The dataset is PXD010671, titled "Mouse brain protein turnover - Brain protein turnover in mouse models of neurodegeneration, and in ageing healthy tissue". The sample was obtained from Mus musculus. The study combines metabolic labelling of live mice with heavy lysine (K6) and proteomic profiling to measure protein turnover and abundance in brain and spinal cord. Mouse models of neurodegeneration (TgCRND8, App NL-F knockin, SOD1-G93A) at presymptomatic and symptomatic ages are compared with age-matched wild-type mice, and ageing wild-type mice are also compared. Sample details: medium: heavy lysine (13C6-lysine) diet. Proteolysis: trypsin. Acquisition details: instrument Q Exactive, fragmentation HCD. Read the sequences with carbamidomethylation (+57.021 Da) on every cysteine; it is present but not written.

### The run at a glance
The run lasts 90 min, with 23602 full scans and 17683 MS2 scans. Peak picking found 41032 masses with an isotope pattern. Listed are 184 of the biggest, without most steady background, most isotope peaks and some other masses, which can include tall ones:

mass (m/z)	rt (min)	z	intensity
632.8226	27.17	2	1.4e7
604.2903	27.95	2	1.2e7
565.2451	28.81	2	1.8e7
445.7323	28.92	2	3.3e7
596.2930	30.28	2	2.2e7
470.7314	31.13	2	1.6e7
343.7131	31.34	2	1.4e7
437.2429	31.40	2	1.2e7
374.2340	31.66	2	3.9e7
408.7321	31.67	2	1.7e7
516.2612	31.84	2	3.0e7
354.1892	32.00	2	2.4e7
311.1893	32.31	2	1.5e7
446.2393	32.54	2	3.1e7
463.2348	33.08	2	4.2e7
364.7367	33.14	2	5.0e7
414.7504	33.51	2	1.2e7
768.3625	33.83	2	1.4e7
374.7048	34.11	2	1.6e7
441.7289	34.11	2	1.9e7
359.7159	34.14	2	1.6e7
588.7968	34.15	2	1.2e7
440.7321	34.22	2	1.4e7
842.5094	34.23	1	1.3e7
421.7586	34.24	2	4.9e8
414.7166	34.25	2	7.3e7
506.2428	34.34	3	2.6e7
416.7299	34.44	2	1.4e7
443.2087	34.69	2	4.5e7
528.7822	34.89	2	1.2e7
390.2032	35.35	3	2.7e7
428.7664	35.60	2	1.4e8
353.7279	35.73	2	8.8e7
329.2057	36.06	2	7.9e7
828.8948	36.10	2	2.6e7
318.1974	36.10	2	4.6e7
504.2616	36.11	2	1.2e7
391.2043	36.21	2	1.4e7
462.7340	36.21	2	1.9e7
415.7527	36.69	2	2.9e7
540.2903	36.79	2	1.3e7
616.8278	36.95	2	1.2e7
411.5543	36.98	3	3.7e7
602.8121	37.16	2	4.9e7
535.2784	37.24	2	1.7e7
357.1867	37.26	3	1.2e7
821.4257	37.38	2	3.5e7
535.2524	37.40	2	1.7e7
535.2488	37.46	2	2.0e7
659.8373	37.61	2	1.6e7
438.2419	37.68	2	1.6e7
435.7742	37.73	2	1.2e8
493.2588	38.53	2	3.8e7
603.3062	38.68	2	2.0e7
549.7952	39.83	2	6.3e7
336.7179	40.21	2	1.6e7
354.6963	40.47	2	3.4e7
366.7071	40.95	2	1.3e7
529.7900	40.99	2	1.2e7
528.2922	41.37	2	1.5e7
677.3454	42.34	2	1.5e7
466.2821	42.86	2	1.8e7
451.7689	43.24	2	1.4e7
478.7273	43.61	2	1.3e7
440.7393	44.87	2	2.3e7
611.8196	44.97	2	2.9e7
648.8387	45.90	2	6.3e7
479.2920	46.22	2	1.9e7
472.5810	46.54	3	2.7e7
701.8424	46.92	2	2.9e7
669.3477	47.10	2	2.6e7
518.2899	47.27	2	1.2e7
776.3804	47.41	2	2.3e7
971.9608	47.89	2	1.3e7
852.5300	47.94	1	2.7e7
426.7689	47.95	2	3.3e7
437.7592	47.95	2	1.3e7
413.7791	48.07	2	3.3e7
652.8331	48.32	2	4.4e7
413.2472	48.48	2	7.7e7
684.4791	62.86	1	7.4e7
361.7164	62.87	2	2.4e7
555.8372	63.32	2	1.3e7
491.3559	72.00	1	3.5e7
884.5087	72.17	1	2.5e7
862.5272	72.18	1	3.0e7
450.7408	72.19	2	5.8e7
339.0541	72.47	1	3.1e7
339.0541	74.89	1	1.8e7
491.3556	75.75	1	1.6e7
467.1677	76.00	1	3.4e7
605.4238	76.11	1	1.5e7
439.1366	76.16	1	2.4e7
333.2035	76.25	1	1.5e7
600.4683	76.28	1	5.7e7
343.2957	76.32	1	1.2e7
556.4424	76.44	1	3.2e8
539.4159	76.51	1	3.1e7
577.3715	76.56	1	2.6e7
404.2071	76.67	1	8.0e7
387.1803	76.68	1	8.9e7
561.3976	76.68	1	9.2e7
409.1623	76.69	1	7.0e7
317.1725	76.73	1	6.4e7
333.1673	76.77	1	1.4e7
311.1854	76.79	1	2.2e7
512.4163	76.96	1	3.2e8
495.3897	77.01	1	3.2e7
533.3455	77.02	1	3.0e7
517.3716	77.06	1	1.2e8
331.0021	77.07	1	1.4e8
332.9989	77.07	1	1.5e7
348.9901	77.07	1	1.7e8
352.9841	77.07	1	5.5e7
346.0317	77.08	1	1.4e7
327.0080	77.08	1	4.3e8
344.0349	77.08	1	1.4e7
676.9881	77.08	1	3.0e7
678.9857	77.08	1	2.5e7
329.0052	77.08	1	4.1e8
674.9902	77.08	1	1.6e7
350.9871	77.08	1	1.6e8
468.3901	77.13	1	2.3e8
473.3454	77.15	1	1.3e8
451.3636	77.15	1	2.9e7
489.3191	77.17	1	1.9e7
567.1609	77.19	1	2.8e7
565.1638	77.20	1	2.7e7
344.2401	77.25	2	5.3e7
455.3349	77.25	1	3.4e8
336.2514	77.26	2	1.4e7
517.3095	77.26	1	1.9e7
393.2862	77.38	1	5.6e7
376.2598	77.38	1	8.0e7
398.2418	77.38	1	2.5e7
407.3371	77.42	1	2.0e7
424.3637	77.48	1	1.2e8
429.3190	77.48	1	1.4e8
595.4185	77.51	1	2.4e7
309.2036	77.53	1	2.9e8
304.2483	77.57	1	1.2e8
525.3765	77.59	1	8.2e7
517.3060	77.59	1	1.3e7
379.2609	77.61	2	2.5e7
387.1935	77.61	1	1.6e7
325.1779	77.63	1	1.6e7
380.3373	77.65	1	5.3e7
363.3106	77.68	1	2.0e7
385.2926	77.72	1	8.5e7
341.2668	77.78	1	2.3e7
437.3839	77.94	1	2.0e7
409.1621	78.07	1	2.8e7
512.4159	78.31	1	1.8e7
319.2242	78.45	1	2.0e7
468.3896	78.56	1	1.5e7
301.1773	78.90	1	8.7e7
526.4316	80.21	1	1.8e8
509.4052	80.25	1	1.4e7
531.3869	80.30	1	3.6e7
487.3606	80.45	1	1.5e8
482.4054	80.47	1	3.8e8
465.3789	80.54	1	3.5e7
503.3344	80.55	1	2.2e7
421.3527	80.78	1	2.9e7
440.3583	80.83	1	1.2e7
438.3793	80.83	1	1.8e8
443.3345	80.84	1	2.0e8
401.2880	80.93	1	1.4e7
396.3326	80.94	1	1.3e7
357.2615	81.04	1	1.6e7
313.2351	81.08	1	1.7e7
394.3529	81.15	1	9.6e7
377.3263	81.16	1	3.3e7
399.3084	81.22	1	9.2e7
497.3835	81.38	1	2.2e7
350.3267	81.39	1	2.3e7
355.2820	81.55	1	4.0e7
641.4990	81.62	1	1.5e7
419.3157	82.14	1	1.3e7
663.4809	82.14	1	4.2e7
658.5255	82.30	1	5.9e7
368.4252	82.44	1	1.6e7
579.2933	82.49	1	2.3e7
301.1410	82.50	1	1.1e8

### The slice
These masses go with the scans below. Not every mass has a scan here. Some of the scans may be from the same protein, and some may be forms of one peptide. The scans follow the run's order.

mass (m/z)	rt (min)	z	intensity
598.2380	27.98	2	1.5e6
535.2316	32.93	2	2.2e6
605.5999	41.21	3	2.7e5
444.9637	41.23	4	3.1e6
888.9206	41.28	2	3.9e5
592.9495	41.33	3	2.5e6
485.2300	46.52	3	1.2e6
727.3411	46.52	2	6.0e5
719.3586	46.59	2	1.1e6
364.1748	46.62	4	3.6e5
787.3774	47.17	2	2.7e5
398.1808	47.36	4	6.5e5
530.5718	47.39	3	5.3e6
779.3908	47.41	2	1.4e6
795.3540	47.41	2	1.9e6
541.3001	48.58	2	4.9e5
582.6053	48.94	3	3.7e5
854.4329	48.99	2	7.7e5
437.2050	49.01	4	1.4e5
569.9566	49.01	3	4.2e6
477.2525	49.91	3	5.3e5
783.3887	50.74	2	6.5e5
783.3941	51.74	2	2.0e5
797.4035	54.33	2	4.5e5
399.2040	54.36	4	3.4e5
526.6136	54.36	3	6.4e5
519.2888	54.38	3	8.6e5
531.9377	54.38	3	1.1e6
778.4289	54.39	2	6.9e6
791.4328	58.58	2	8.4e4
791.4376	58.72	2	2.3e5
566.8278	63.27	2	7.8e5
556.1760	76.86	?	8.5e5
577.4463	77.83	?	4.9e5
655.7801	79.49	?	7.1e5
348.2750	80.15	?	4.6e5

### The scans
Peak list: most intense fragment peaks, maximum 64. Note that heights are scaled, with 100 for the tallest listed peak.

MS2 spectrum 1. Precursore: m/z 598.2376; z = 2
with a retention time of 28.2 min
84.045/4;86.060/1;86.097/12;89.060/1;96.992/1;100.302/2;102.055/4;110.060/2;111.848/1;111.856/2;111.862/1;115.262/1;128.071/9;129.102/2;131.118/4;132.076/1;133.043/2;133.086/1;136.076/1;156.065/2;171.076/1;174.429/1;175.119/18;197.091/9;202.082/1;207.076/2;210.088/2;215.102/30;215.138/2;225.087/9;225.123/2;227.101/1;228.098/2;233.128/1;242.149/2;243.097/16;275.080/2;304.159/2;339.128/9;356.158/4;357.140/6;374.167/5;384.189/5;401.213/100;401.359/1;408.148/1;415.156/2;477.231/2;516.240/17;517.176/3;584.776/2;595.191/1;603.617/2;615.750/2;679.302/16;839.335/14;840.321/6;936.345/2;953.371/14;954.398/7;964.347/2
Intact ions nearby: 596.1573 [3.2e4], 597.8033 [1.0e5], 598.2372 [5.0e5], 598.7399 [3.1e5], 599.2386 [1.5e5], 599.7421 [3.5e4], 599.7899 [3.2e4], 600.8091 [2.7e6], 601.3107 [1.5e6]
Possible identities:
1. [Delta:H(2)C(2)]-ESNCYDPER (good, 90%)
Protein: Clathrin heavy chain 1 (Cltc, Q68FD5)
Labelled peaks:
y_1 175.119
y_2 304.159
y_3 401.213
y_4 516.240
y_5 679.302
y_6 839.335
y_7 953.371
b_1 156.065
b_2 243.097
b_3 357.140
y_3-NH3 384.189
y_7-NH3 936.345
b_2-H2O 225.087
b_3-H2O 339.128
a_1 128.071
a_2 215.102
internal-SN 202.082
internal-PE 227.101
internal-NC 275.080
immonium E-H2O 84.045
immonium E 102.055
immonium C(cam) 133.043
immonium Y 136.076

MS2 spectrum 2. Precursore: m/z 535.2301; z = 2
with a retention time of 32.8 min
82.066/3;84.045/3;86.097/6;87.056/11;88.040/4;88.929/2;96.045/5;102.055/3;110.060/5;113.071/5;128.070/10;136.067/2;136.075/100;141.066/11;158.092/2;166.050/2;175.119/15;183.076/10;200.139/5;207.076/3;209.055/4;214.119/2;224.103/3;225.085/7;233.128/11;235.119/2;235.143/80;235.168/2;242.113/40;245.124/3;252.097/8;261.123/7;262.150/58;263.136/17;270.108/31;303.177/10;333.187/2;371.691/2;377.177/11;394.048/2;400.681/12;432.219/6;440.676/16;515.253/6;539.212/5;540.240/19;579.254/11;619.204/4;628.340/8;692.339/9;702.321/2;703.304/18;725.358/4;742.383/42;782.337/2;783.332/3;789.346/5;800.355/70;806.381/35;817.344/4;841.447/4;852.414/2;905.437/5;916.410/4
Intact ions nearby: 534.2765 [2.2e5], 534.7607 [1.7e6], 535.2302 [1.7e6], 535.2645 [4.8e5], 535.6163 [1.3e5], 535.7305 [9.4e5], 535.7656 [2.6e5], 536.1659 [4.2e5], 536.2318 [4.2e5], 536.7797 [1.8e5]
Possible identities:
1. [Delta:H(2)C(2)]-ENPYYDSR (fair, 80%)
Protein: Clathrin heavy chain 1 (Cltc, Q68FD5), if the peptide is right
Labelled peaks:
y_1 175.119
y_2 262.150
y_3 377.177
y_4 540.240
y_5 703.304
y_6 800.355
y_6++ 400.681
b_2 270.108
y_1-NH3 158.092
y_2-NH3 245.124
y_6-NH3 783.332
b_2-H2O 252.097
a_1 128.070
a_2 242.113
internal-PY-CO 233.128
internal-PY 261.123
internal-PYYD 539.212
immonium E-H2O 84.045
immonium N 87.056
immonium D 88.040
immonium E 102.055
immonium Y 136.075

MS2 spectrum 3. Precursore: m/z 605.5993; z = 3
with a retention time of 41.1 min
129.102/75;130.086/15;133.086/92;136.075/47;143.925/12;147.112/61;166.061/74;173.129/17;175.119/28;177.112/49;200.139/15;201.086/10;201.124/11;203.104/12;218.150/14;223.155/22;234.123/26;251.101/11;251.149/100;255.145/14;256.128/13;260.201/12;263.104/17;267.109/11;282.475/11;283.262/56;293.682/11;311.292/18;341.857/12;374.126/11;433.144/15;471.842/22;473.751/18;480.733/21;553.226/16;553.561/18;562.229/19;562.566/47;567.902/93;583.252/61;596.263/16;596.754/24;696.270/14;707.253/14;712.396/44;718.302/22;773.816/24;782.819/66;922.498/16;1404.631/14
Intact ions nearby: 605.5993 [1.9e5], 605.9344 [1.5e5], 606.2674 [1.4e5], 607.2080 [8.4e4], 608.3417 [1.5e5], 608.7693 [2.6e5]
Possible identities:
1. IHEGCEEPATHNALAK with a calcium ion in place of two protons (+37.947 Da); the site is not settled (tentative, 40%)
Protein: Clathrin heavy chain 1 (Cltc, Q68FD5), if the peptide is right
Labelled peaks:
y_1 147.112
y_2 218.150
y_9 922.498
y_13++ 718.302
y_14++ 782.819
y_15+++ 567.902
b_2 251.149
b_12++ 707.253
y_1-H2O 129.102
y_1-NH3 130.086
y_2-H2O 200.139
y_2-NH3 201.124
y_14-H2O++ 773.816
a_2 223.155

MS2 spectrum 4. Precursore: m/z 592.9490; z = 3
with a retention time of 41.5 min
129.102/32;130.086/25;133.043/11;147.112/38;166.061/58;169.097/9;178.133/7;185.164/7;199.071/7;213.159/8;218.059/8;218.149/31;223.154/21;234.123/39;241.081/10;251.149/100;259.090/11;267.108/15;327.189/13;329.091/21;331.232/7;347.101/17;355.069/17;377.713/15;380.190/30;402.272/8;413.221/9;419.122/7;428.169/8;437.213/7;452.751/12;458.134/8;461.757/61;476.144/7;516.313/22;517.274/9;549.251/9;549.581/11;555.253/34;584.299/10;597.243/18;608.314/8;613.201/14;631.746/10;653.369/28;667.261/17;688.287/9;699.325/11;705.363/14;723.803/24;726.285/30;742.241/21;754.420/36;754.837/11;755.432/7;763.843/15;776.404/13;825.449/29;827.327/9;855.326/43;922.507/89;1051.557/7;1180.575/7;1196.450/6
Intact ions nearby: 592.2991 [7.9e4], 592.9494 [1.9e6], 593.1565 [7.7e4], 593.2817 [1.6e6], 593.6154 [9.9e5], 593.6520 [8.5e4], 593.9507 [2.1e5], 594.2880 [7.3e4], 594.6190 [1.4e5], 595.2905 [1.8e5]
Possible identities:
1. IHEGCEEPATHNALAK (firm, 99%)
Protein: Clathrin heavy chain 1 (Cltc, Q68FD5)
Labelled peaks:
y_1 147.112
y_2 218.149
y_3 331.232
y_4 402.272
y_5 516.313
y_6 653.369
y_6++ 327.189
y_7 754.420
y_7++ 377.713
y_8 825.449
y_9 922.507
y_9++ 461.757
y_10 1051.557
y_13++ 699.325
y_14++ 763.843
y_15+++ 555.253
b_2 251.149
b_3 380.190
b_4 437.213
b_5 597.243
b_6 726.285
b_7 855.326
b_7++ 428.169
b_12++ 688.287
b_13++ 723.803
y_1-H2O 129.102
y_1-NH3 130.086
y_9-H2O++ 452.751
y_10-H2O++ 517.274
y_14-H2O++ 754.837
a_2 223.154
a_7 827.327
internal-PA 169.097
internal-GC 218.059
internal-EE-H2O 241.081
internal-EE 259.090
internal-HE 267.108
internal-EGC-H2O 329.091
internal-EGC 347.101
internal-CEE 419.122
internal-EGCE 476.144
immonium C(cam) 133.043

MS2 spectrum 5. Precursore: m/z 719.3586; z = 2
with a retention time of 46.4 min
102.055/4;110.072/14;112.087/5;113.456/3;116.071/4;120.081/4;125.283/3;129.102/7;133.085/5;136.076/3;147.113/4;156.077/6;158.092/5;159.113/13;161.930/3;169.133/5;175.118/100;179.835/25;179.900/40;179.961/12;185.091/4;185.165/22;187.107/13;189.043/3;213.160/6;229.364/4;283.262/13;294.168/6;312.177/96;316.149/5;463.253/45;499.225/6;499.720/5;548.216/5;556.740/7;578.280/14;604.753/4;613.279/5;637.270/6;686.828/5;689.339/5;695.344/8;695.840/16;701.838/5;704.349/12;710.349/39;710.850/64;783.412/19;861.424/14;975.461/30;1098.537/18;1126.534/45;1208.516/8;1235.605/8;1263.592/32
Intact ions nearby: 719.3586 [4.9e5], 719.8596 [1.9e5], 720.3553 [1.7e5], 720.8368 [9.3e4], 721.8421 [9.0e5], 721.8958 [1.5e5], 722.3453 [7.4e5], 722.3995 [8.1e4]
Possible identities:
1. IVLDNSVFSEHR + a sodium ion in place of a proton (+21.982 Da) (site open) (good, 90%)
Protein: Clathrin heavy chain 1 (Cltc, Q68FD5)
Labelled peaks:
y_1 175.118
y_2 312.177
y_7 861.424
y_8 975.461
y_9++ 556.740
y_10++ 613.279
b_2 213.160
b_4 463.253
b_10 1126.534
b_11 1263.592
y_1-NH3 158.092
y_2-H2O 294.168
y_10-NH3 1208.516
a_2 185.165
a_10 1098.537
a_11 1235.605
precursor-H2O++ 710.349
precursor-NH3++ 710.850
internal-SV-CO 159.113
internal-SV 187.107
immonium E 102.055
immonium H 110.072
immonium R-NH3 112.087
immonium F 120.081

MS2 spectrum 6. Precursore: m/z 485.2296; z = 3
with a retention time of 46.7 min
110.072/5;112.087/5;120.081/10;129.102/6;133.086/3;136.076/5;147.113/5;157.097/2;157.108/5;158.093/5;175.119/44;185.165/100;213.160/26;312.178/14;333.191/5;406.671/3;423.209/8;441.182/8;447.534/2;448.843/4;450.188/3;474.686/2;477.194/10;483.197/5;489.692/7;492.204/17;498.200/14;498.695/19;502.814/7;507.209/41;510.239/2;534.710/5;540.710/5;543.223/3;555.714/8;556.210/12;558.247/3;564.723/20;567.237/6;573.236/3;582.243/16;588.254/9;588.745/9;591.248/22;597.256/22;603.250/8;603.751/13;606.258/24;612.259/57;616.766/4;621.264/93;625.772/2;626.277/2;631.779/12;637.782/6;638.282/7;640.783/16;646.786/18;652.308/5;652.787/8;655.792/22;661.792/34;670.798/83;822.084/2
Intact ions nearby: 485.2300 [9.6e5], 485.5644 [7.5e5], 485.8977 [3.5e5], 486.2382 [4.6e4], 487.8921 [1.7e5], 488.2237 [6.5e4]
Relative to scan 5, this peptide measures about 15.96 Da heavier. Shared peaks include that scan's b_2, y_1 and y_2. Shifted by that mass, divided by the ion's charge: that scan's y_9++ to 564.723, y_10++ to 621.264.
Possible identities:
1. IVLDNSVFSEHR and a calcium ion in place of two protons (+37.947 Da), position not fixed by the fragments (good, 90%)
Protein: Clathrin heavy chain 1 (Cltc, Q68FD5)
Labelled peaks:
y_1 175.119
y_2 312.178
y_6++ 406.671
y_7++ 450.188
y_8++ 507.209
y_9++ 564.723
y_10++ 621.264
y_11++ 670.798
y_11+++ 447.534
b_2 213.160
y_1-H2O 157.108
y_1-NH3 158.093
y_7-H2O++ 441.182
y_8-H2O++ 498.200
y_8-NH3++ 498.695
y_9-H2O++ 555.714
y_9-NH3++ 556.210
y_10-H2O++ 612.259
y_11-H2O++ 661.792
a_2 185.165
immonium H 110.072
immonium R-NH3 112.087
immonium F 120.081

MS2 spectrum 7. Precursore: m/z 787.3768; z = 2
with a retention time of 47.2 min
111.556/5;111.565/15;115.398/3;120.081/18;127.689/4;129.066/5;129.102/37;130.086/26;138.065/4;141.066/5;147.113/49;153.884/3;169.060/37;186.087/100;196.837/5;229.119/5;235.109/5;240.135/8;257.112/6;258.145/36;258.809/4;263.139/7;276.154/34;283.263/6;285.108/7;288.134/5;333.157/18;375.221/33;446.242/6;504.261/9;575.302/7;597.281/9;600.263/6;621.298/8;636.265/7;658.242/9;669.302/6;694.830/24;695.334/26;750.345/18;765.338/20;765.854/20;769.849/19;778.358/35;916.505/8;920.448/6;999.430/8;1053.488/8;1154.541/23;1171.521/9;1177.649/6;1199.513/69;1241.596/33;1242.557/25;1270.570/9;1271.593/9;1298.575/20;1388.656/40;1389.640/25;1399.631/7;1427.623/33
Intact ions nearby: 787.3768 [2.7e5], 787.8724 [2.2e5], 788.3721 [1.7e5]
Possible identities:
1. GQFSTDELVAEVEK with a sodium ion in place of a proton (+21.982 Da); the site is not settled (good, 90%)
Protein: Clathrin heavy chain 1 (Cltc, Q68FD5)
Labelled peaks:
y_1 147.113
y_2 276.154
y_3 375.221
y_4 504.261
y_5 575.302
y_8 916.505
y_9 1053.488
y_10 1154.541
y_11 1241.596
y_11++ 621.298
y_12 1388.656
y_12++ 694.830
b_2 186.087
b_3 333.157
b_6 658.242
b_9 999.430
b_11 1199.513
b_12 1298.575
b_13 1427.623
y_1-H2O 129.102
y_1-NH3 130.086
y_2-H2O 258.145
y_13-NH3++ 750.345
b_2-NH3 169.060
a_11 1171.521
a_13 1399.631
precursor-H2O++ 778.358
internal-EV 229.119
immonium F 120.081
y_12++ isotope 695.334

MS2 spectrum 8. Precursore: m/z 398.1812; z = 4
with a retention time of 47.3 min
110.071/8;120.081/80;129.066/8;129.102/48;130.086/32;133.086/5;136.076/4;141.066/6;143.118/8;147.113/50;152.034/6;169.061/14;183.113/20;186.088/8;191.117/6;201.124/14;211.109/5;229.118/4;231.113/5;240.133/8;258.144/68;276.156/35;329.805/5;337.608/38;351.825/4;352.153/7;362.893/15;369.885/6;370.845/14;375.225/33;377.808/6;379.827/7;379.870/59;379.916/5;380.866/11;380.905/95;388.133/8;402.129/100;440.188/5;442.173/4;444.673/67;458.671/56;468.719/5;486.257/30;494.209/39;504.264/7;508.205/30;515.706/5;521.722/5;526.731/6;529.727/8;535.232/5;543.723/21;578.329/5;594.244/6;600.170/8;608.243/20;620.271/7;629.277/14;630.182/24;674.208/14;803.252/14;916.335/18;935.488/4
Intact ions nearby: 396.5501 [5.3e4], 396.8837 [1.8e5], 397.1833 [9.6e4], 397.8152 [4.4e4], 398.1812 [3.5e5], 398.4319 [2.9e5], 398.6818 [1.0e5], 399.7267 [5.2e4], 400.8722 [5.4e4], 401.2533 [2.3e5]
Against scan 7, this peptide measures about 15.96 Da heavier. Shared peaks include scan 7's b_2, y_1, y_2, y_3 and y_4. Shifted by that mass, divided by the ion's charge: that scan's b_6 to 674.208, y_11++ to 629.277.
Possible identities:
1. GQFSTDELVAEVEK, carrying a calcium ion in place of two protons (+37.947 Da) at an undetermined site (good, 90%)
Protein: Clathrin heavy chain 1 (Cltc, Q68FD5)
Labelled peaks:
y_1 147.113
y_2 276.156
y_3 375.225
y_4 504.264
y_9++ 535.232
y_11++ 629.277
b_2 186.088
b_6 674.208
b_7 803.252
b_8 916.335
y_1-H2O 129.102
y_1-NH3 130.086
y_2-H2O 258.144
y_4-H2O 486.257
y_9-NH3++ 526.731
y_11-H2O++ 620.271
b_2-NH3 169.061
immonium F 120.081

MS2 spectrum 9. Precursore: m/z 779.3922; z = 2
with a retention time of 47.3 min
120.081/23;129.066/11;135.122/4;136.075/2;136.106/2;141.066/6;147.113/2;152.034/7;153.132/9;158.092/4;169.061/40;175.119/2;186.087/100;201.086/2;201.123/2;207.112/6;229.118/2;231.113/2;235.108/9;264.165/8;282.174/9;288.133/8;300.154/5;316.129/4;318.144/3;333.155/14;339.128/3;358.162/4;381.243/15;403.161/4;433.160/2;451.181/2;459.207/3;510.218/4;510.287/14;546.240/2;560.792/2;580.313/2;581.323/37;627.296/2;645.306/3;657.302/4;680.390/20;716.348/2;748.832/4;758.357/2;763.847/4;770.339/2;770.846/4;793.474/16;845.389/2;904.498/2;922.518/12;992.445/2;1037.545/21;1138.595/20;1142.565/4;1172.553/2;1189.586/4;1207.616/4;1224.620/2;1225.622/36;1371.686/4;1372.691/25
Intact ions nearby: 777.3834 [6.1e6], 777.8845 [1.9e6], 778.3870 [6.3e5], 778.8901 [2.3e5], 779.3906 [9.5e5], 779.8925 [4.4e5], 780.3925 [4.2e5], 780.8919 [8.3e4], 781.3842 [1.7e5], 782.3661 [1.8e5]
Against scan 7, this peptide measures about 15.97 Da lighter. Recurring here: that scan's b_2 and b_3. Moved by the same mass: that scan's y_10 to 1138.595, y_11 to 1225.622, y_12 to 1372.691.
Possible identities:
1. GQFSTDELVAEVEK[Label:13C(6)] (firm, 99%)
Protein: Clathrin heavy chain 1 (Cltc, Q68FD5)
Labelled peaks:
y_1 153.132
y_2 282.174
y_3 381.243
y_4 510.287
y_5 581.323
y_6 680.390
y_7 793.474
y_8 922.518
y_9 1037.545
y_10 1138.595
y_11 1225.622
y_12 1372.691
b_2 186.087
b_3 333.155
y_1-H2O 135.122
y_1-NH3 136.106
y_2-H2O 264.165
y_10-H2O++ 560.792
y_11-H2O 1207.616
b_2-NH3 169.061
b_3-NH3 316.129
b_4-NH3 403.161
a_2 158.092
internal-AE 201.086
internal-EV-CO 201.123
internal-FS-CO 207.112
internal-EV 229.118
internal-FS 235.108
internal-VAE 300.154
internal-DEL 358.162
internal-FSTD 451.181
internal-TDEL 459.207
immonium F 120.081

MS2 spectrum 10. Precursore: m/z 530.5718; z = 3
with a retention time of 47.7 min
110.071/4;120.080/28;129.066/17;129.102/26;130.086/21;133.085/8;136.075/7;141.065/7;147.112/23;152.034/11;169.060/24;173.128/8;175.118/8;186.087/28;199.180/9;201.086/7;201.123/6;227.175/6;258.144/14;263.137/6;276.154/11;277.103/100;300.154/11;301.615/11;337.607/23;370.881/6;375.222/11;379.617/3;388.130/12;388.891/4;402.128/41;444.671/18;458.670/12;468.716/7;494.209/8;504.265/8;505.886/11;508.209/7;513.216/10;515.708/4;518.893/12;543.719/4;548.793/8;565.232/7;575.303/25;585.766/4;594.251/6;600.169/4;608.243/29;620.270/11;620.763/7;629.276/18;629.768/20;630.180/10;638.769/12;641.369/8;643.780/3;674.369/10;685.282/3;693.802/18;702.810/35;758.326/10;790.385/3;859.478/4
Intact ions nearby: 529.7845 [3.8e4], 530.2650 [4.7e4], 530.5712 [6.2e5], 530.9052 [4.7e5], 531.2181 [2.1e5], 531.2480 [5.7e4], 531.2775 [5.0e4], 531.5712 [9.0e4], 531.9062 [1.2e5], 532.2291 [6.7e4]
The same neutral mass as scan 8, at another charge and at about the same time. Shared peaks include scan 8's b_2, y_1, y_2, y_3, y_4 and y_11++.
Possible identities:
1. GQFSTDELVAEVEK, carrying a calcium ion in place of two protons (+37.947 Da) at an undetermined site (good, 90%)
Protein: Clathrin heavy chain 1 (Cltc, Q68FD5)
Labelled peaks:
y_1 147.112
y_2 276.154
y_3 375.222
y_4 504.265
y_5 575.303
y_6 674.369
y_10++ 585.766
y_11++ 629.276
y_12++ 702.810
b_2 186.087
y_1-H2O 129.102
y_1-NH3 130.086
y_2-H2O 258.144
y_11-H2O++ 620.270
y_11-NH3++ 620.763
y_12-H2O++ 693.802
y_13-NH3++ 758.326
b_2-NH3 169.060
internal-VAE 300.154
immonium F 120.080

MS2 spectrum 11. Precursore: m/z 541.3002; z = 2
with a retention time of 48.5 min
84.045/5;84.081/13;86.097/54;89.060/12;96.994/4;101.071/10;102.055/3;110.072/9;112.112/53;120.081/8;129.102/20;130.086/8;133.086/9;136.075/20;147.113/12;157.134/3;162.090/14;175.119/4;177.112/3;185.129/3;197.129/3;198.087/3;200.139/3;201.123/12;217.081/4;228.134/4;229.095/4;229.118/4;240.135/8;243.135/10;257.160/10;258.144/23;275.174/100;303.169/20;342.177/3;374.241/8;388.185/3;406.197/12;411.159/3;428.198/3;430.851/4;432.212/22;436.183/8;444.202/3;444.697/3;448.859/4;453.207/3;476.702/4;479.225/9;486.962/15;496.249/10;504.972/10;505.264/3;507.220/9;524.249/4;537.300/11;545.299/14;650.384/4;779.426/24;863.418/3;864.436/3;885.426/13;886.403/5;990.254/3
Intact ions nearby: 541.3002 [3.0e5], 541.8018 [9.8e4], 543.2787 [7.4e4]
Possible identities:
1. [Delta:H(2)C(2)]-YIEIYVQK (good, 90%)
Protein: Clathrin heavy chain 1 (Cltc, Q68FD5)
Labelled peaks:
y_1 147.113
y_2 275.174
y_3 374.241
y_4 537.300
y_5 650.384
y_6 779.426
b_2 303.169
b_3 432.212
b_4 545.299
y_1-H2O 129.102
y_1-NH3 130.086
y_2-H2O 257.160
y_2-NH3 258.144
a_1 162.090
internal-VQ-CO 200.139
internal-VQ 228.134
internal-IE 243.135
internal-EIY-H2O 388.185
internal-EIY 406.197
internal-EIYV 505.264
immonium E-H2O 84.045
immonium K-NH3 84.081
immonium L/I 86.097
immonium Q 101.071
immonium E 102.055
immonium Y 136.075

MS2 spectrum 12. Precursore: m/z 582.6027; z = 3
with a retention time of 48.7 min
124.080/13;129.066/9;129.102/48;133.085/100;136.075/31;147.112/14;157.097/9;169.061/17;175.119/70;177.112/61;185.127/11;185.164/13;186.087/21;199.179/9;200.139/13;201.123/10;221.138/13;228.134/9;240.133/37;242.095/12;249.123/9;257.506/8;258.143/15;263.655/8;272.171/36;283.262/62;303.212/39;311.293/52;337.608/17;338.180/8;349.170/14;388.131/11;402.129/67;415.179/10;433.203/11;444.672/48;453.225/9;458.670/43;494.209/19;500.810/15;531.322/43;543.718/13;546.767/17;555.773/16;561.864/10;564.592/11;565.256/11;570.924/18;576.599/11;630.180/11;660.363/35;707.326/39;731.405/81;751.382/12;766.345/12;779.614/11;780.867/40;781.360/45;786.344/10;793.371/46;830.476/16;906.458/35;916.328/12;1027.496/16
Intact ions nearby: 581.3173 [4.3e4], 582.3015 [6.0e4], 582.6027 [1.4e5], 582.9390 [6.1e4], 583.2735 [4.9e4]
Relative to scan 8, this peptide measures about 156.09 Da heavier. Recurring here: that scan's b_2 and b_8. Shifted by that mass, divided by the ion's charge: that scan's y_3 to 531.322 (y_4 here), y_4 to 660.363 (y_5 here), y_11++ to 707.326 (y_12++ here).
Possible identities:
1. GQFSTDELVAEVEKR and a calcium ion in place of two protons (+37.947 Da), position not fixed by the fragments (good, 90%)
Protein: Clathrin heavy chain 1 (Cltc, Q68FD5)
Labelled peaks:
y_1 175.119
y_2 303.212
y_4 531.322
y_5 660.363
y_6 731.405
y_7 830.476
y_9++ 555.773
y_12++ 707.326
y_13++ 780.867
b_2 186.087
b_8 916.328
b_14++ 786.344
y_9-H2O++ 546.767
b_2-NH3 169.061
precursor-H2O+++ 576.599

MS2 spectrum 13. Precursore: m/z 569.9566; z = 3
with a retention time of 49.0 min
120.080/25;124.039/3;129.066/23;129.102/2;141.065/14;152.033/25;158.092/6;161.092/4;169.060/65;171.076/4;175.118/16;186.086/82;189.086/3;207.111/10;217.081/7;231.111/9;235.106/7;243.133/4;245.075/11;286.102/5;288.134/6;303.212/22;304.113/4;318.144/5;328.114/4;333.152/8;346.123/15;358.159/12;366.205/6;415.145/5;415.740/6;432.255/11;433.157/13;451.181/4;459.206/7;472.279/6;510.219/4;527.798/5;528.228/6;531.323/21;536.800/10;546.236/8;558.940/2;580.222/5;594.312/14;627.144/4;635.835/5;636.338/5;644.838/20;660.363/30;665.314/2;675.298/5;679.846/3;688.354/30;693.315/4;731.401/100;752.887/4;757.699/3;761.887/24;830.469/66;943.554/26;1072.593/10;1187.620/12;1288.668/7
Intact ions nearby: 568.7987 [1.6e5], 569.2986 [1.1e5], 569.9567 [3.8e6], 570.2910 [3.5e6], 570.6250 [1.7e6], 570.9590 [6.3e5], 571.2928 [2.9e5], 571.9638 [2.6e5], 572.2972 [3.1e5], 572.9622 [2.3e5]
Compared with scan 12, the neutral mass is about 37.94 Da lighter. Shared peaks include scan 12's b_2, y_1, y_2, y_4, y_5, y_6 and y_7. Shifted by that mass, divided by the ion's charge: that scan's y_9++ to 536.800, y_12++ to 688.354, y_13++ to 761.887.
Possible identities:
1. GQFSTDELVAEVEKR (firm, 99%)
Protein: Clathrin heavy chain 1 (Cltc, Q68FD5)
Labelled peaks:
y_1 175.118
y_2 303.212
y_3 432.255
y_4 531.323
y_5 660.363
y_6 731.401
y_6++ 366.205
y_7 830.469
y_7++ 415.740
y_8 943.554
y_8++ 472.279
y_9 1072.593
y_9++ 536.800
y_10 1187.620
y_10++ 594.312
y_11 1288.668
y_11++ 644.838
y_12++ 688.354
y_13++ 761.887
b_2 186.086
b_3 333.152
y_9-H2O++ 527.798
y_11-H2O++ 635.835
y_12-NH3++ 679.846
y_13-H2O++ 752.887
b_2-NH3 169.060
a_2 158.092
internal-ST-CO 161.092
internal-ST-H2O 171.076
internal-ST 189.086
internal-FS-CO 207.111
internal-TD 217.081
internal-FS 235.106
internal-EL 243.133
internal-DE 245.075
internal-STD-H2O 286.102
internal-STD 304.113
internal-TDE-H2O 328.114
internal-TDE 346.123
internal-DEL 358.159
internal-STDE 433.157
internal-FSTD 451.181
internal-TDEL 459.206
immonium F 120.080
y_11-H2O++ isotope 636.338

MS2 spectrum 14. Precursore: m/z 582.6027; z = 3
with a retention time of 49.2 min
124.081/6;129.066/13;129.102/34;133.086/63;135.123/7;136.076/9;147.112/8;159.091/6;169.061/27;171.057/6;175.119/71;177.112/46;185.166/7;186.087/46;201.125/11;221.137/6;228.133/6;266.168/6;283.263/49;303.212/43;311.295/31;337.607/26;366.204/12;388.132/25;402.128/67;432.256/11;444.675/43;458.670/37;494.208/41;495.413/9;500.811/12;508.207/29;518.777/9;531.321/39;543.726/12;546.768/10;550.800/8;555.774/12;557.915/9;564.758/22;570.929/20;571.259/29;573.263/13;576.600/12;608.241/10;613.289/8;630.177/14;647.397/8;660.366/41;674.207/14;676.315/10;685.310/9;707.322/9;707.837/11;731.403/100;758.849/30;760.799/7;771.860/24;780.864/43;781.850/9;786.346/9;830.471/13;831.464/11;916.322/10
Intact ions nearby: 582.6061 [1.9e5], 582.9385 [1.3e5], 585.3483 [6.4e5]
The same precursor as scan 12. A modification may sit on another residue here, which would move the fragments between the two sites. Shared peaks include scan 12's y_1, y_2, y_4, y_5, y_6, y_7, y_12++ and y_13++.
Possible identities:
1. GQFSTDELVAEVEKR with a calcium ion in place of two protons (+37.947 Da) (unlocalised) (good, 90%)
Protein: Clathrin heavy chain 1 (Cltc, Q68FD5)
Labelled peaks:
y_1 175.119
y_2 303.212
y_3 432.256
y_4 531.321
y_4++ 266.168
y_5 660.366
y_6 731.403
y_6++ 366.204
y_7 830.471
y_10++ 613.289
y_12++ 707.322
y_13++ 780.864
b_2 186.087
b_6 674.207
b_14++ 786.346
y_13-H2O++ 771.860
b_2-NH3 169.061
precursor-H2O+++ 576.600

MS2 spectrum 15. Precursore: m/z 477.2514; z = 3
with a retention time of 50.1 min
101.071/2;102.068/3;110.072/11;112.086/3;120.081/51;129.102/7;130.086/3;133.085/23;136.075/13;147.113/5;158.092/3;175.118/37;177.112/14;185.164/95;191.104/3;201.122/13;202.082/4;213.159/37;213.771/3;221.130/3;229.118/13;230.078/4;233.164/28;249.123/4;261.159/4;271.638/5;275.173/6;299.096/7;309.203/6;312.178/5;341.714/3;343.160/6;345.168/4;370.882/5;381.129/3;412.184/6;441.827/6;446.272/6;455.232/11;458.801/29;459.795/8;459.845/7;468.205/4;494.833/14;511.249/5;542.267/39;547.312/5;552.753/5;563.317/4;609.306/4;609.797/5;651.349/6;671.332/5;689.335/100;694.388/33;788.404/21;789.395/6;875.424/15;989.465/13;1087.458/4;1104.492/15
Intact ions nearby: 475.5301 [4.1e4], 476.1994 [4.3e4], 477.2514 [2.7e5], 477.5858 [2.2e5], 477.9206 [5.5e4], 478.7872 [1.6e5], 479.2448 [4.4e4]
Relative to scan 5, this peptide measures about 7.97 Da lighter. Shared peaks include that scan's b_2, y_1 and y_2. Shifted by that mass, divided by the ion's charge: scan 5's y_9++ to 552.753, y_10++ to 609.306.
Possible identities:
1. IVLDNSVFSE[Methyl]HR (good, 90%)
Protein: Clathrin heavy chain 1 (Cltc, Q68FD5)
Labelled peaks:
y_1 175.118
y_2 312.178
y_3 455.232
y_4 542.267
y_4++ 271.638
y_5 689.335
y_5++ 345.168
y_6 788.404
y_7 875.424
y_8 989.465
y_9 1104.492
y_9++ 552.753
y_10++ 609.306
b_2 213.159
y_1-NH3 158.092
y_5-H2O 671.332
a_2 185.164
internal-LD-CO 201.122
internal-NS 202.082
internal-LD 229.118
internal-DN 230.078
internal-LDN 343.160
immonium H 110.072
immonium R-NH3 112.086
immonium F 120.081

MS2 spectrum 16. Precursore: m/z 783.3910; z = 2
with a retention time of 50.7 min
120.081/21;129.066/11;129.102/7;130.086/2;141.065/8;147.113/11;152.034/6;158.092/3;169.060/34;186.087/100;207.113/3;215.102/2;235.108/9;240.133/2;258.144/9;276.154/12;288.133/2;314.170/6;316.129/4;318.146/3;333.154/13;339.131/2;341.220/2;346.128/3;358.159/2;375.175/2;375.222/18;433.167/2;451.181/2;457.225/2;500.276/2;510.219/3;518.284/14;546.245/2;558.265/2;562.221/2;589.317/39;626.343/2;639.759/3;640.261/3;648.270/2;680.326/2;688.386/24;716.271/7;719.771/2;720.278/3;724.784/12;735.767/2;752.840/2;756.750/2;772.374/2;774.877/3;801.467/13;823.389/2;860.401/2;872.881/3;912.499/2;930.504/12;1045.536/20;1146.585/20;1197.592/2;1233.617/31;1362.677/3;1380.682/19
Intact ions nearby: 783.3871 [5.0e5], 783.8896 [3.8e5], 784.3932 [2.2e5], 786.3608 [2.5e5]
Against scan 7, the neutral mass is about 7.97 Da lighter. Recurring here: scan 7's b_2, b_3, y_1, y_2 and y_3. Moved by the same mass: that scan's y_9 to 1045.536, y_10 to 1146.585, y_11 to 1233.617, y_12 to 1380.682.
Possible identities:
1. GQFSTDELVAE[Methyl]VEK (good, 90%)
Protein: Clathrin heavy chain 1 (Cltc, Q68FD5)
Labelled peaks:
y_1 147.113
y_2 276.154
y_3 375.222
y_4 518.284
y_5 589.317
y_6 688.386
y_7 801.467
y_8 930.504
y_9 1045.536
y_10 1146.585
y_11 1233.617
y_12 1380.682
b_2 186.087
b_3 333.154
y_1-H2O 129.102
y_1-NH3 130.086
y_2-H2O 258.144
y_8-H2O 912.499
y_12-H2O 1362.677
b_2-NH3 169.060
b_3-NH3 316.129
a_2 158.092
precursor-NH3++ 774.877
internal-FS-CO 207.113
internal-AE[Methyl] 215.102
internal-FS 235.108
internal-VAE[Methyl] 314.170
internal-DEL 358.159
internal-FSTD 451.181
internal-DELV 457.225
immonium F 120.081

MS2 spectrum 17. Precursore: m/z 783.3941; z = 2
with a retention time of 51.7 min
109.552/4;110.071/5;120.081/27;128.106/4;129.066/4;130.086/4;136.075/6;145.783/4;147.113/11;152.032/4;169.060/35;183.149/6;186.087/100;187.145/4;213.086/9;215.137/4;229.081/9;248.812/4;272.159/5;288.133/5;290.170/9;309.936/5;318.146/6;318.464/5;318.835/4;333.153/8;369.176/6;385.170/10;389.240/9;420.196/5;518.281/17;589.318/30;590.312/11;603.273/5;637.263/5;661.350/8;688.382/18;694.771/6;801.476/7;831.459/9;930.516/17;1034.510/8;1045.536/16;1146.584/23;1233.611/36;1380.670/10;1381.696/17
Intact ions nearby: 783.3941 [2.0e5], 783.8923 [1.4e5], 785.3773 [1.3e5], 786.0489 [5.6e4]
The same precursor as scan 16. A modification may sit on another residue here, which would move the fragments between the two sites. Recurring here: that scan's y_5, y_6, y_7, y_8, y_9, y_10, y_11 and y_12.
Possible identities:
1. GQFSTDELVAEVE[Methyl]K (good, 90%)
Protein: Clathrin heavy chain 1 (Cltc, Q68FD5)
Labelled peaks:
y_1 147.113
y_2 290.170
y_3 389.240
y_4 518.281
y_5 589.318
y_6 688.382
y_7 801.476
y_8 930.516
y_9 1045.536
y_10 1146.584
y_11 1233.611
y_12 1380.670
b_2 186.087
b_3 333.153
y_1-NH3 130.086
y_2-H2O 272.159
b_2-NH3 169.060
immonium F 120.081

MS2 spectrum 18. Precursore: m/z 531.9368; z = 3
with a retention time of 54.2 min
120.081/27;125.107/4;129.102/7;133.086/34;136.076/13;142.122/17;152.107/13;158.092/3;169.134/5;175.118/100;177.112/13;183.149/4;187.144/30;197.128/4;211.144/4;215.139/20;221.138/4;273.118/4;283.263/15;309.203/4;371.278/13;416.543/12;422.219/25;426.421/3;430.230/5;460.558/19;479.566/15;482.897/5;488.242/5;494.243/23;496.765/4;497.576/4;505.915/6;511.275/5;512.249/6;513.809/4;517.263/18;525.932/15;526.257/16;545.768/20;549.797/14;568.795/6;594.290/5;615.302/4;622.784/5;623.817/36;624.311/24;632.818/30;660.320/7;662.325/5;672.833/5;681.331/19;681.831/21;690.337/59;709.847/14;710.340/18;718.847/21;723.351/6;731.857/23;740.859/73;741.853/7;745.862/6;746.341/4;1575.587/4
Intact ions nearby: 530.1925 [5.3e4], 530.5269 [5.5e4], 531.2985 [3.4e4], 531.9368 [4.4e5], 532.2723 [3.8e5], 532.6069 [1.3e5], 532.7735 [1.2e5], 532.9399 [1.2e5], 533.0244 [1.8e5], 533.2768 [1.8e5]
Possible identities:
1. LTDQLPLIIVCDR with a calcium ion in place of two protons (+37.947 Da) (unlocalised) (good, 90%)
Protein: Clathrin heavy chain 1 (Cltc, Q68FD5)
Labelled peaks:
y_1 175.118
y_8++ 512.249
y_9++ 568.795
y_10++ 632.818
y_10+++ 422.219
y_11++ 690.337
y_11+++ 460.558
y_12++ 740.859
y_12+++ 494.243
b_2 215.139
y_1-NH3 158.092
y_10-H2O++ 623.817
y_10-NH3++ 624.311
y_11-H2O++ 681.331
y_11-NH3++ 681.831
y_12-H2O++ 731.857
b_2-H2O 197.128
a_2 187.144
precursor-H2O+++ 525.932
precursor-NH3+++ 526.257
internal-LP-CO 183.149
internal-LP 211.144

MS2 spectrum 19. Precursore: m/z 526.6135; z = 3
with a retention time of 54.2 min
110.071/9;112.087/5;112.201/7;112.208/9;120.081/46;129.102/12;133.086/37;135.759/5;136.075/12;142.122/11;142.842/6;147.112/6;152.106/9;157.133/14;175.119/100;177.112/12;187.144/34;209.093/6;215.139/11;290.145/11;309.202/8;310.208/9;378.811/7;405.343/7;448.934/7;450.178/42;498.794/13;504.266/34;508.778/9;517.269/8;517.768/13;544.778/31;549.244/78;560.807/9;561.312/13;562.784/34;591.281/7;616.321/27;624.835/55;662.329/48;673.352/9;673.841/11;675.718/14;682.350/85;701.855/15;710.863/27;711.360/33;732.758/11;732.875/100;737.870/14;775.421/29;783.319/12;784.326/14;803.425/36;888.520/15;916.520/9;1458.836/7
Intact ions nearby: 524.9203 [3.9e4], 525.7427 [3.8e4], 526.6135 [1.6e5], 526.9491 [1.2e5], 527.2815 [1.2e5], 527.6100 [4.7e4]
Possible identities: unassigned

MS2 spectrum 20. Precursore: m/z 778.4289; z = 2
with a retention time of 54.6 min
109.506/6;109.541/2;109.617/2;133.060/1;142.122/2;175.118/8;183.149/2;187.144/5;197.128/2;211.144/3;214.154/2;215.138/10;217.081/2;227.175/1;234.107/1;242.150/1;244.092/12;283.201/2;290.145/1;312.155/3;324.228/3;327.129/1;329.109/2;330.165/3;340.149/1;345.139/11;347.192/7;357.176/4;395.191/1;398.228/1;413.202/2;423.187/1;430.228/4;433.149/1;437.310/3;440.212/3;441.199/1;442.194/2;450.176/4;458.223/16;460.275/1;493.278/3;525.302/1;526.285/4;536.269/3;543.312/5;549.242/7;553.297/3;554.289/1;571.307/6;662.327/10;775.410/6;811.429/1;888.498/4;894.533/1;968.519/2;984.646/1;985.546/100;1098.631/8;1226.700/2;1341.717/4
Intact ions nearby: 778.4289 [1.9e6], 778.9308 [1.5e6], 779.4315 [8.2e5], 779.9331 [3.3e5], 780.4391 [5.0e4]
Compared with scan 18, this peptide measures about 37.95 Da lighter. Recurring here: that scan's b_2 and y_1. Moved by the same mass, divided by the ion's charge: scan 18's y_8++ to 493.278.
Possible identities:
1. LTDQLPLIIVCDR (firm, 99%)
Protein: Clathrin heavy chain 1 (Cltc, Q68FD5)
Labelled peaks:
y_1 175.118
y_2 290.145
y_3 450.176
y_4 549.242
y_5 662.327
y_6 775.410
y_7 888.498
y_8 985.546
y_8++ 493.278
y_9 1098.631
y_10 1226.700
y_11 1341.717
b_2 215.138
b_3 330.165
b_4 458.223
b_5 571.307
b_8 894.533
y_3-NH3 433.149
y_8-NH3 968.519
b_2-H2O 197.128
b_3-H2O 312.155
b_4-H2O 440.212
b_4-NH3 441.199
b_5-H2O 553.297
a_2 187.144
a_4 430.228
a_5 543.312
internal-LP-CO 183.149
internal-LP 211.144
internal-QL-CO 214.154
internal-TD 217.081
internal-LI 227.175
internal-QL 242.150
internal-DQ 244.092
internal-LPL 324.228
internal-TDQ-H2O 327.129
internal-TDQ 345.139
internal-DQL 357.176
internal-LPLI 437.310

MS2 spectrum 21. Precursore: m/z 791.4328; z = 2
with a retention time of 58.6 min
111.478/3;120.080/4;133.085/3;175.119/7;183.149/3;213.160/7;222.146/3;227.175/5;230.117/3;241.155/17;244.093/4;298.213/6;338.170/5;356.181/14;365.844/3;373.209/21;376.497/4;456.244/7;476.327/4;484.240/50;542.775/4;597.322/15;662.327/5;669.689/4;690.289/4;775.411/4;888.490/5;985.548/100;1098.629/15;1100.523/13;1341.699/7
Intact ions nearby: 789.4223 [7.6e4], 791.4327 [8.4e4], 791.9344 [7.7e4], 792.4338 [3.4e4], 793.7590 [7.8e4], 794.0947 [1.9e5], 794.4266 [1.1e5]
Compared with scan 20, the neutral mass is about 26.01 Da heavier. Shared peaks include that scan's y_1, y_5, y_6, y_7, y_8 and y_9. Moved by the same mass: that scan's b_3 to 356.181, b_4 to 484.240, b_5 to 597.322.
Possible identities:
1. [Delta:H(2)C(2)]-LTDQLPLIIVCDR (good, 90%)
Protein: Clathrin heavy chain 1 (Cltc, Q68FD5)
Labelled peaks:
y_1 175.119
y_5 662.327
y_6 775.411
y_7 888.490
y_8 985.548
y_9 1098.629
b_2 241.155
b_3 356.181
b_4 484.240
b_5 597.322
b_3-H2O 338.170
a_2 213.160
a_4 456.244
internal-LI 227.175
internal-DQ 244.093

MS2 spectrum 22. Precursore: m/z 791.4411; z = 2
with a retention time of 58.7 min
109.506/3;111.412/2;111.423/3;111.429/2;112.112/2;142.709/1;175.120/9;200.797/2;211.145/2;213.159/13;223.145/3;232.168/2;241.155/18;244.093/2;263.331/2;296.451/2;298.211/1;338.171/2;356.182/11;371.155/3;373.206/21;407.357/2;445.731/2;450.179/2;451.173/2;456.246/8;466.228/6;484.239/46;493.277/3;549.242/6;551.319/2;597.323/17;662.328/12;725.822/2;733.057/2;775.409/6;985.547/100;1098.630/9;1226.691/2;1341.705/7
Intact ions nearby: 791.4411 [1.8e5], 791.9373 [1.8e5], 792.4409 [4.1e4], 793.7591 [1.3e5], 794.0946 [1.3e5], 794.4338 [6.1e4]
The same precursor as scan 21 and at about the same time. Shared peaks include that scan's b_3, b_4, b_5, y_1, y_5, y_6, y_8 and y_9.
Possible identities:
1. [Delta:H(2)C(2)]-LTDQLPLIIVCDR (good, 85%)
Protein: Clathrin heavy chain 1 (Cltc, Q68FD5)
Labelled peaks:
y_1 175.120
y_3 450.179
y_4 549.242
y_5 662.328
y_6 775.409
y_8 985.547
y_8++ 493.277
y_9 1098.630
y_10 1226.691
y_11 1341.705
b_2 241.155
b_3 356.182
b_4 484.239
b_5 597.323
b_2-H2O 223.145
b_3-H2O 338.171
b_4-H2O 466.228
a_1 112.112
a_2 213.159
a_4 456.246
internal-LP 211.145
internal-DQ 244.093

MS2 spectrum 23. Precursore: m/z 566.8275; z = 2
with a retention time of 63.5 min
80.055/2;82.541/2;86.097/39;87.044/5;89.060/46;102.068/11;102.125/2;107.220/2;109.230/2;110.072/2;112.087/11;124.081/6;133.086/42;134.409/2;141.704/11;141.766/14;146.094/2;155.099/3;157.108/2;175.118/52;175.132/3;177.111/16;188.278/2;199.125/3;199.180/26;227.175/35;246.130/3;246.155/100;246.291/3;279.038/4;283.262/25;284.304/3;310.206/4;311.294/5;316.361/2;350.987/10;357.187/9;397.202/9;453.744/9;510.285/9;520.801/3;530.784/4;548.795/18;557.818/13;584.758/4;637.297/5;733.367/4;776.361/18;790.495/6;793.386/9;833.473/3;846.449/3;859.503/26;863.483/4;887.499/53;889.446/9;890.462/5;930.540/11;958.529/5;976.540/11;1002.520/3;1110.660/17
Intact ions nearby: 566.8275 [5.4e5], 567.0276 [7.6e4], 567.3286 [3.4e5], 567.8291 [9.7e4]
Possible identities:
1. LLLPWLEAR and a sodium ion in place of a proton (+21.982 Da), position not fixed by the fragments (good, 90%)
Protein: Clathrin heavy chain 1 (Cltc, Q68FD5)
Labelled peaks:
y_1 175.118
y_2 246.155
y_6++ 397.202
y_7++ 453.744
y_8++ 510.285
b_2 227.175
b_7 887.499
b_8 958.529
y_1-H2O 157.108
y_6-NH3 776.361
y_7-NH3 889.446
a_2 199.180
a_7 859.503
a_8 930.540
precursor-H2O++ 557.818
immonium L/I 86.097
immonium R-NH3 112.087

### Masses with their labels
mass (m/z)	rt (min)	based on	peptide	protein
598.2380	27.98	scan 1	[Delta:H(2)C(2)]-ESNCYDPER	Cltc
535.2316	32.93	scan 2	[Delta:H(2)C(2)]-ENPYYDSR (uncertain)	Cltc, if the peptide is right
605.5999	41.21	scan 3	IHEGCEEPATHNALAK with a calcium ion in place of two protons (+37.947 Da); the site is not settled (only a guess)	Cltc, if the peptide is right
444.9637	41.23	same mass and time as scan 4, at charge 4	IHEGCEEPATHNALAK	Cltc
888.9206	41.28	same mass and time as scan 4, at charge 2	IHEGCEEPATHNALAK	Cltc
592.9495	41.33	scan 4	IHEGCEEPATHNALAK	Cltc
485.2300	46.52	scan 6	IVLDNSVFSEHR plus a calcium ion in place of two protons (+37.947 Da), site not determined	Cltc
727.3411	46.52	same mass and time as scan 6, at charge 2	IVLDNSVFSEHR, carrying a calcium ion in place of two protons (+37.947 Da) at an undetermined site	Cltc
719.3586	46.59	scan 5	IVLDNSVFSEHR with a sodium ion in place of a proton (+21.982 Da); the site is not settled	Cltc
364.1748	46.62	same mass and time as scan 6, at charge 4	IVLDNSVFSEHR and a calcium ion in place of two protons (+37.947 Da), position not fixed by the fragments	Cltc
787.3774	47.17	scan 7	GQFSTDELVAEVEK plus a sodium ion in place of a proton (+21.982 Da), site not determined	Cltc
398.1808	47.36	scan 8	GQFSTDELVAEVEK + a calcium ion in place of two protons (+37.947 Da) (site open)	Cltc
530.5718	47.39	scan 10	GQFSTDELVAEVEK with a calcium ion in place of two protons (+37.947 Da); the site is not settled	Cltc
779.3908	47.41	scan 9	GQFSTDELVAEVEK[Label:13C(6)]	Cltc
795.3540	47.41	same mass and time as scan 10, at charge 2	GQFSTDELVAEVEK + a calcium ion in place of two protons (+37.947 Da) (site open)	Cltc
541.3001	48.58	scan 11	[Delta:H(2)C(2)]-YIEIYVQK	Cltc
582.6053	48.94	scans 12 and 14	GQFSTDELVAEVEKR and a calcium ion in place of two protons (+37.947 Da), position not fixed by the fragments	Cltc
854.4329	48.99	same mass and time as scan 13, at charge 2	GQFSTDELVAEVEKR	Cltc
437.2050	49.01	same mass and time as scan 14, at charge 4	GQFSTDELVAEVEKR and a calcium ion in place of two protons (+37.947 Da), position not fixed by the fragments	Cltc
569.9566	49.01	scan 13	GQFSTDELVAEVEKR	Cltc
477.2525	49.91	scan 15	IVLDNSVFSE[Methyl]HR	Cltc
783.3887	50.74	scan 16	GQFSTDELVAE[Methyl]VEK	Cltc
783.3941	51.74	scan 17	GQFSTDELVAEVE[Methyl]K	Cltc
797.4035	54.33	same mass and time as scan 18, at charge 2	LTDQLPLIIVCDR + a calcium ion in place of two protons (+37.947 Da) (site open)	Cltc
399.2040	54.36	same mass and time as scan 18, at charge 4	LTDQLPLIIVCDR with a calcium ion in place of two protons (+37.947 Da) (unlocalised)	Cltc
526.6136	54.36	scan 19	unlabelled	-
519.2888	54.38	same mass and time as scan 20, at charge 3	LTDQLPLIIVCDR	Cltc
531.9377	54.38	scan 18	LTDQLPLIIVCDR, carrying a calcium ion in place of two protons (+37.947 Da) at an undetermined site	Cltc
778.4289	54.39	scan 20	LTDQLPLIIVCDR	Cltc
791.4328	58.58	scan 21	[Delta:H(2)C(2)]-LTDQLPLIIVCDR	Cltc
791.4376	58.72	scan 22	[Delta:H(2)C(2)]-LTDQLPLIIVCDR	Cltc
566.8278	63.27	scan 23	LLLPWLEAR and a sodium ion in place of a proton (+21.982 Da), position not fixed by the fragments	Cltc
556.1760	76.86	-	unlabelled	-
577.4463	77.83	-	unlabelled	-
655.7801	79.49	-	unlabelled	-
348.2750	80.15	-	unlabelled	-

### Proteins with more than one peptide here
- Scans 1, 4, 5, 6, 7, 8, 9, 10, 11, 12, 13, 14, 15, 16, 17, 18, 20, 21, 22 and 23: 8 peptides of Clathrin heavy chain 1 (Cltc, Q68FD5). These scans cover residues 750-758, 768-780, 799-806, 838-852, 857-881 and 1011-1022 of its 1675 residues. Scans 2 and 3 may belong here too.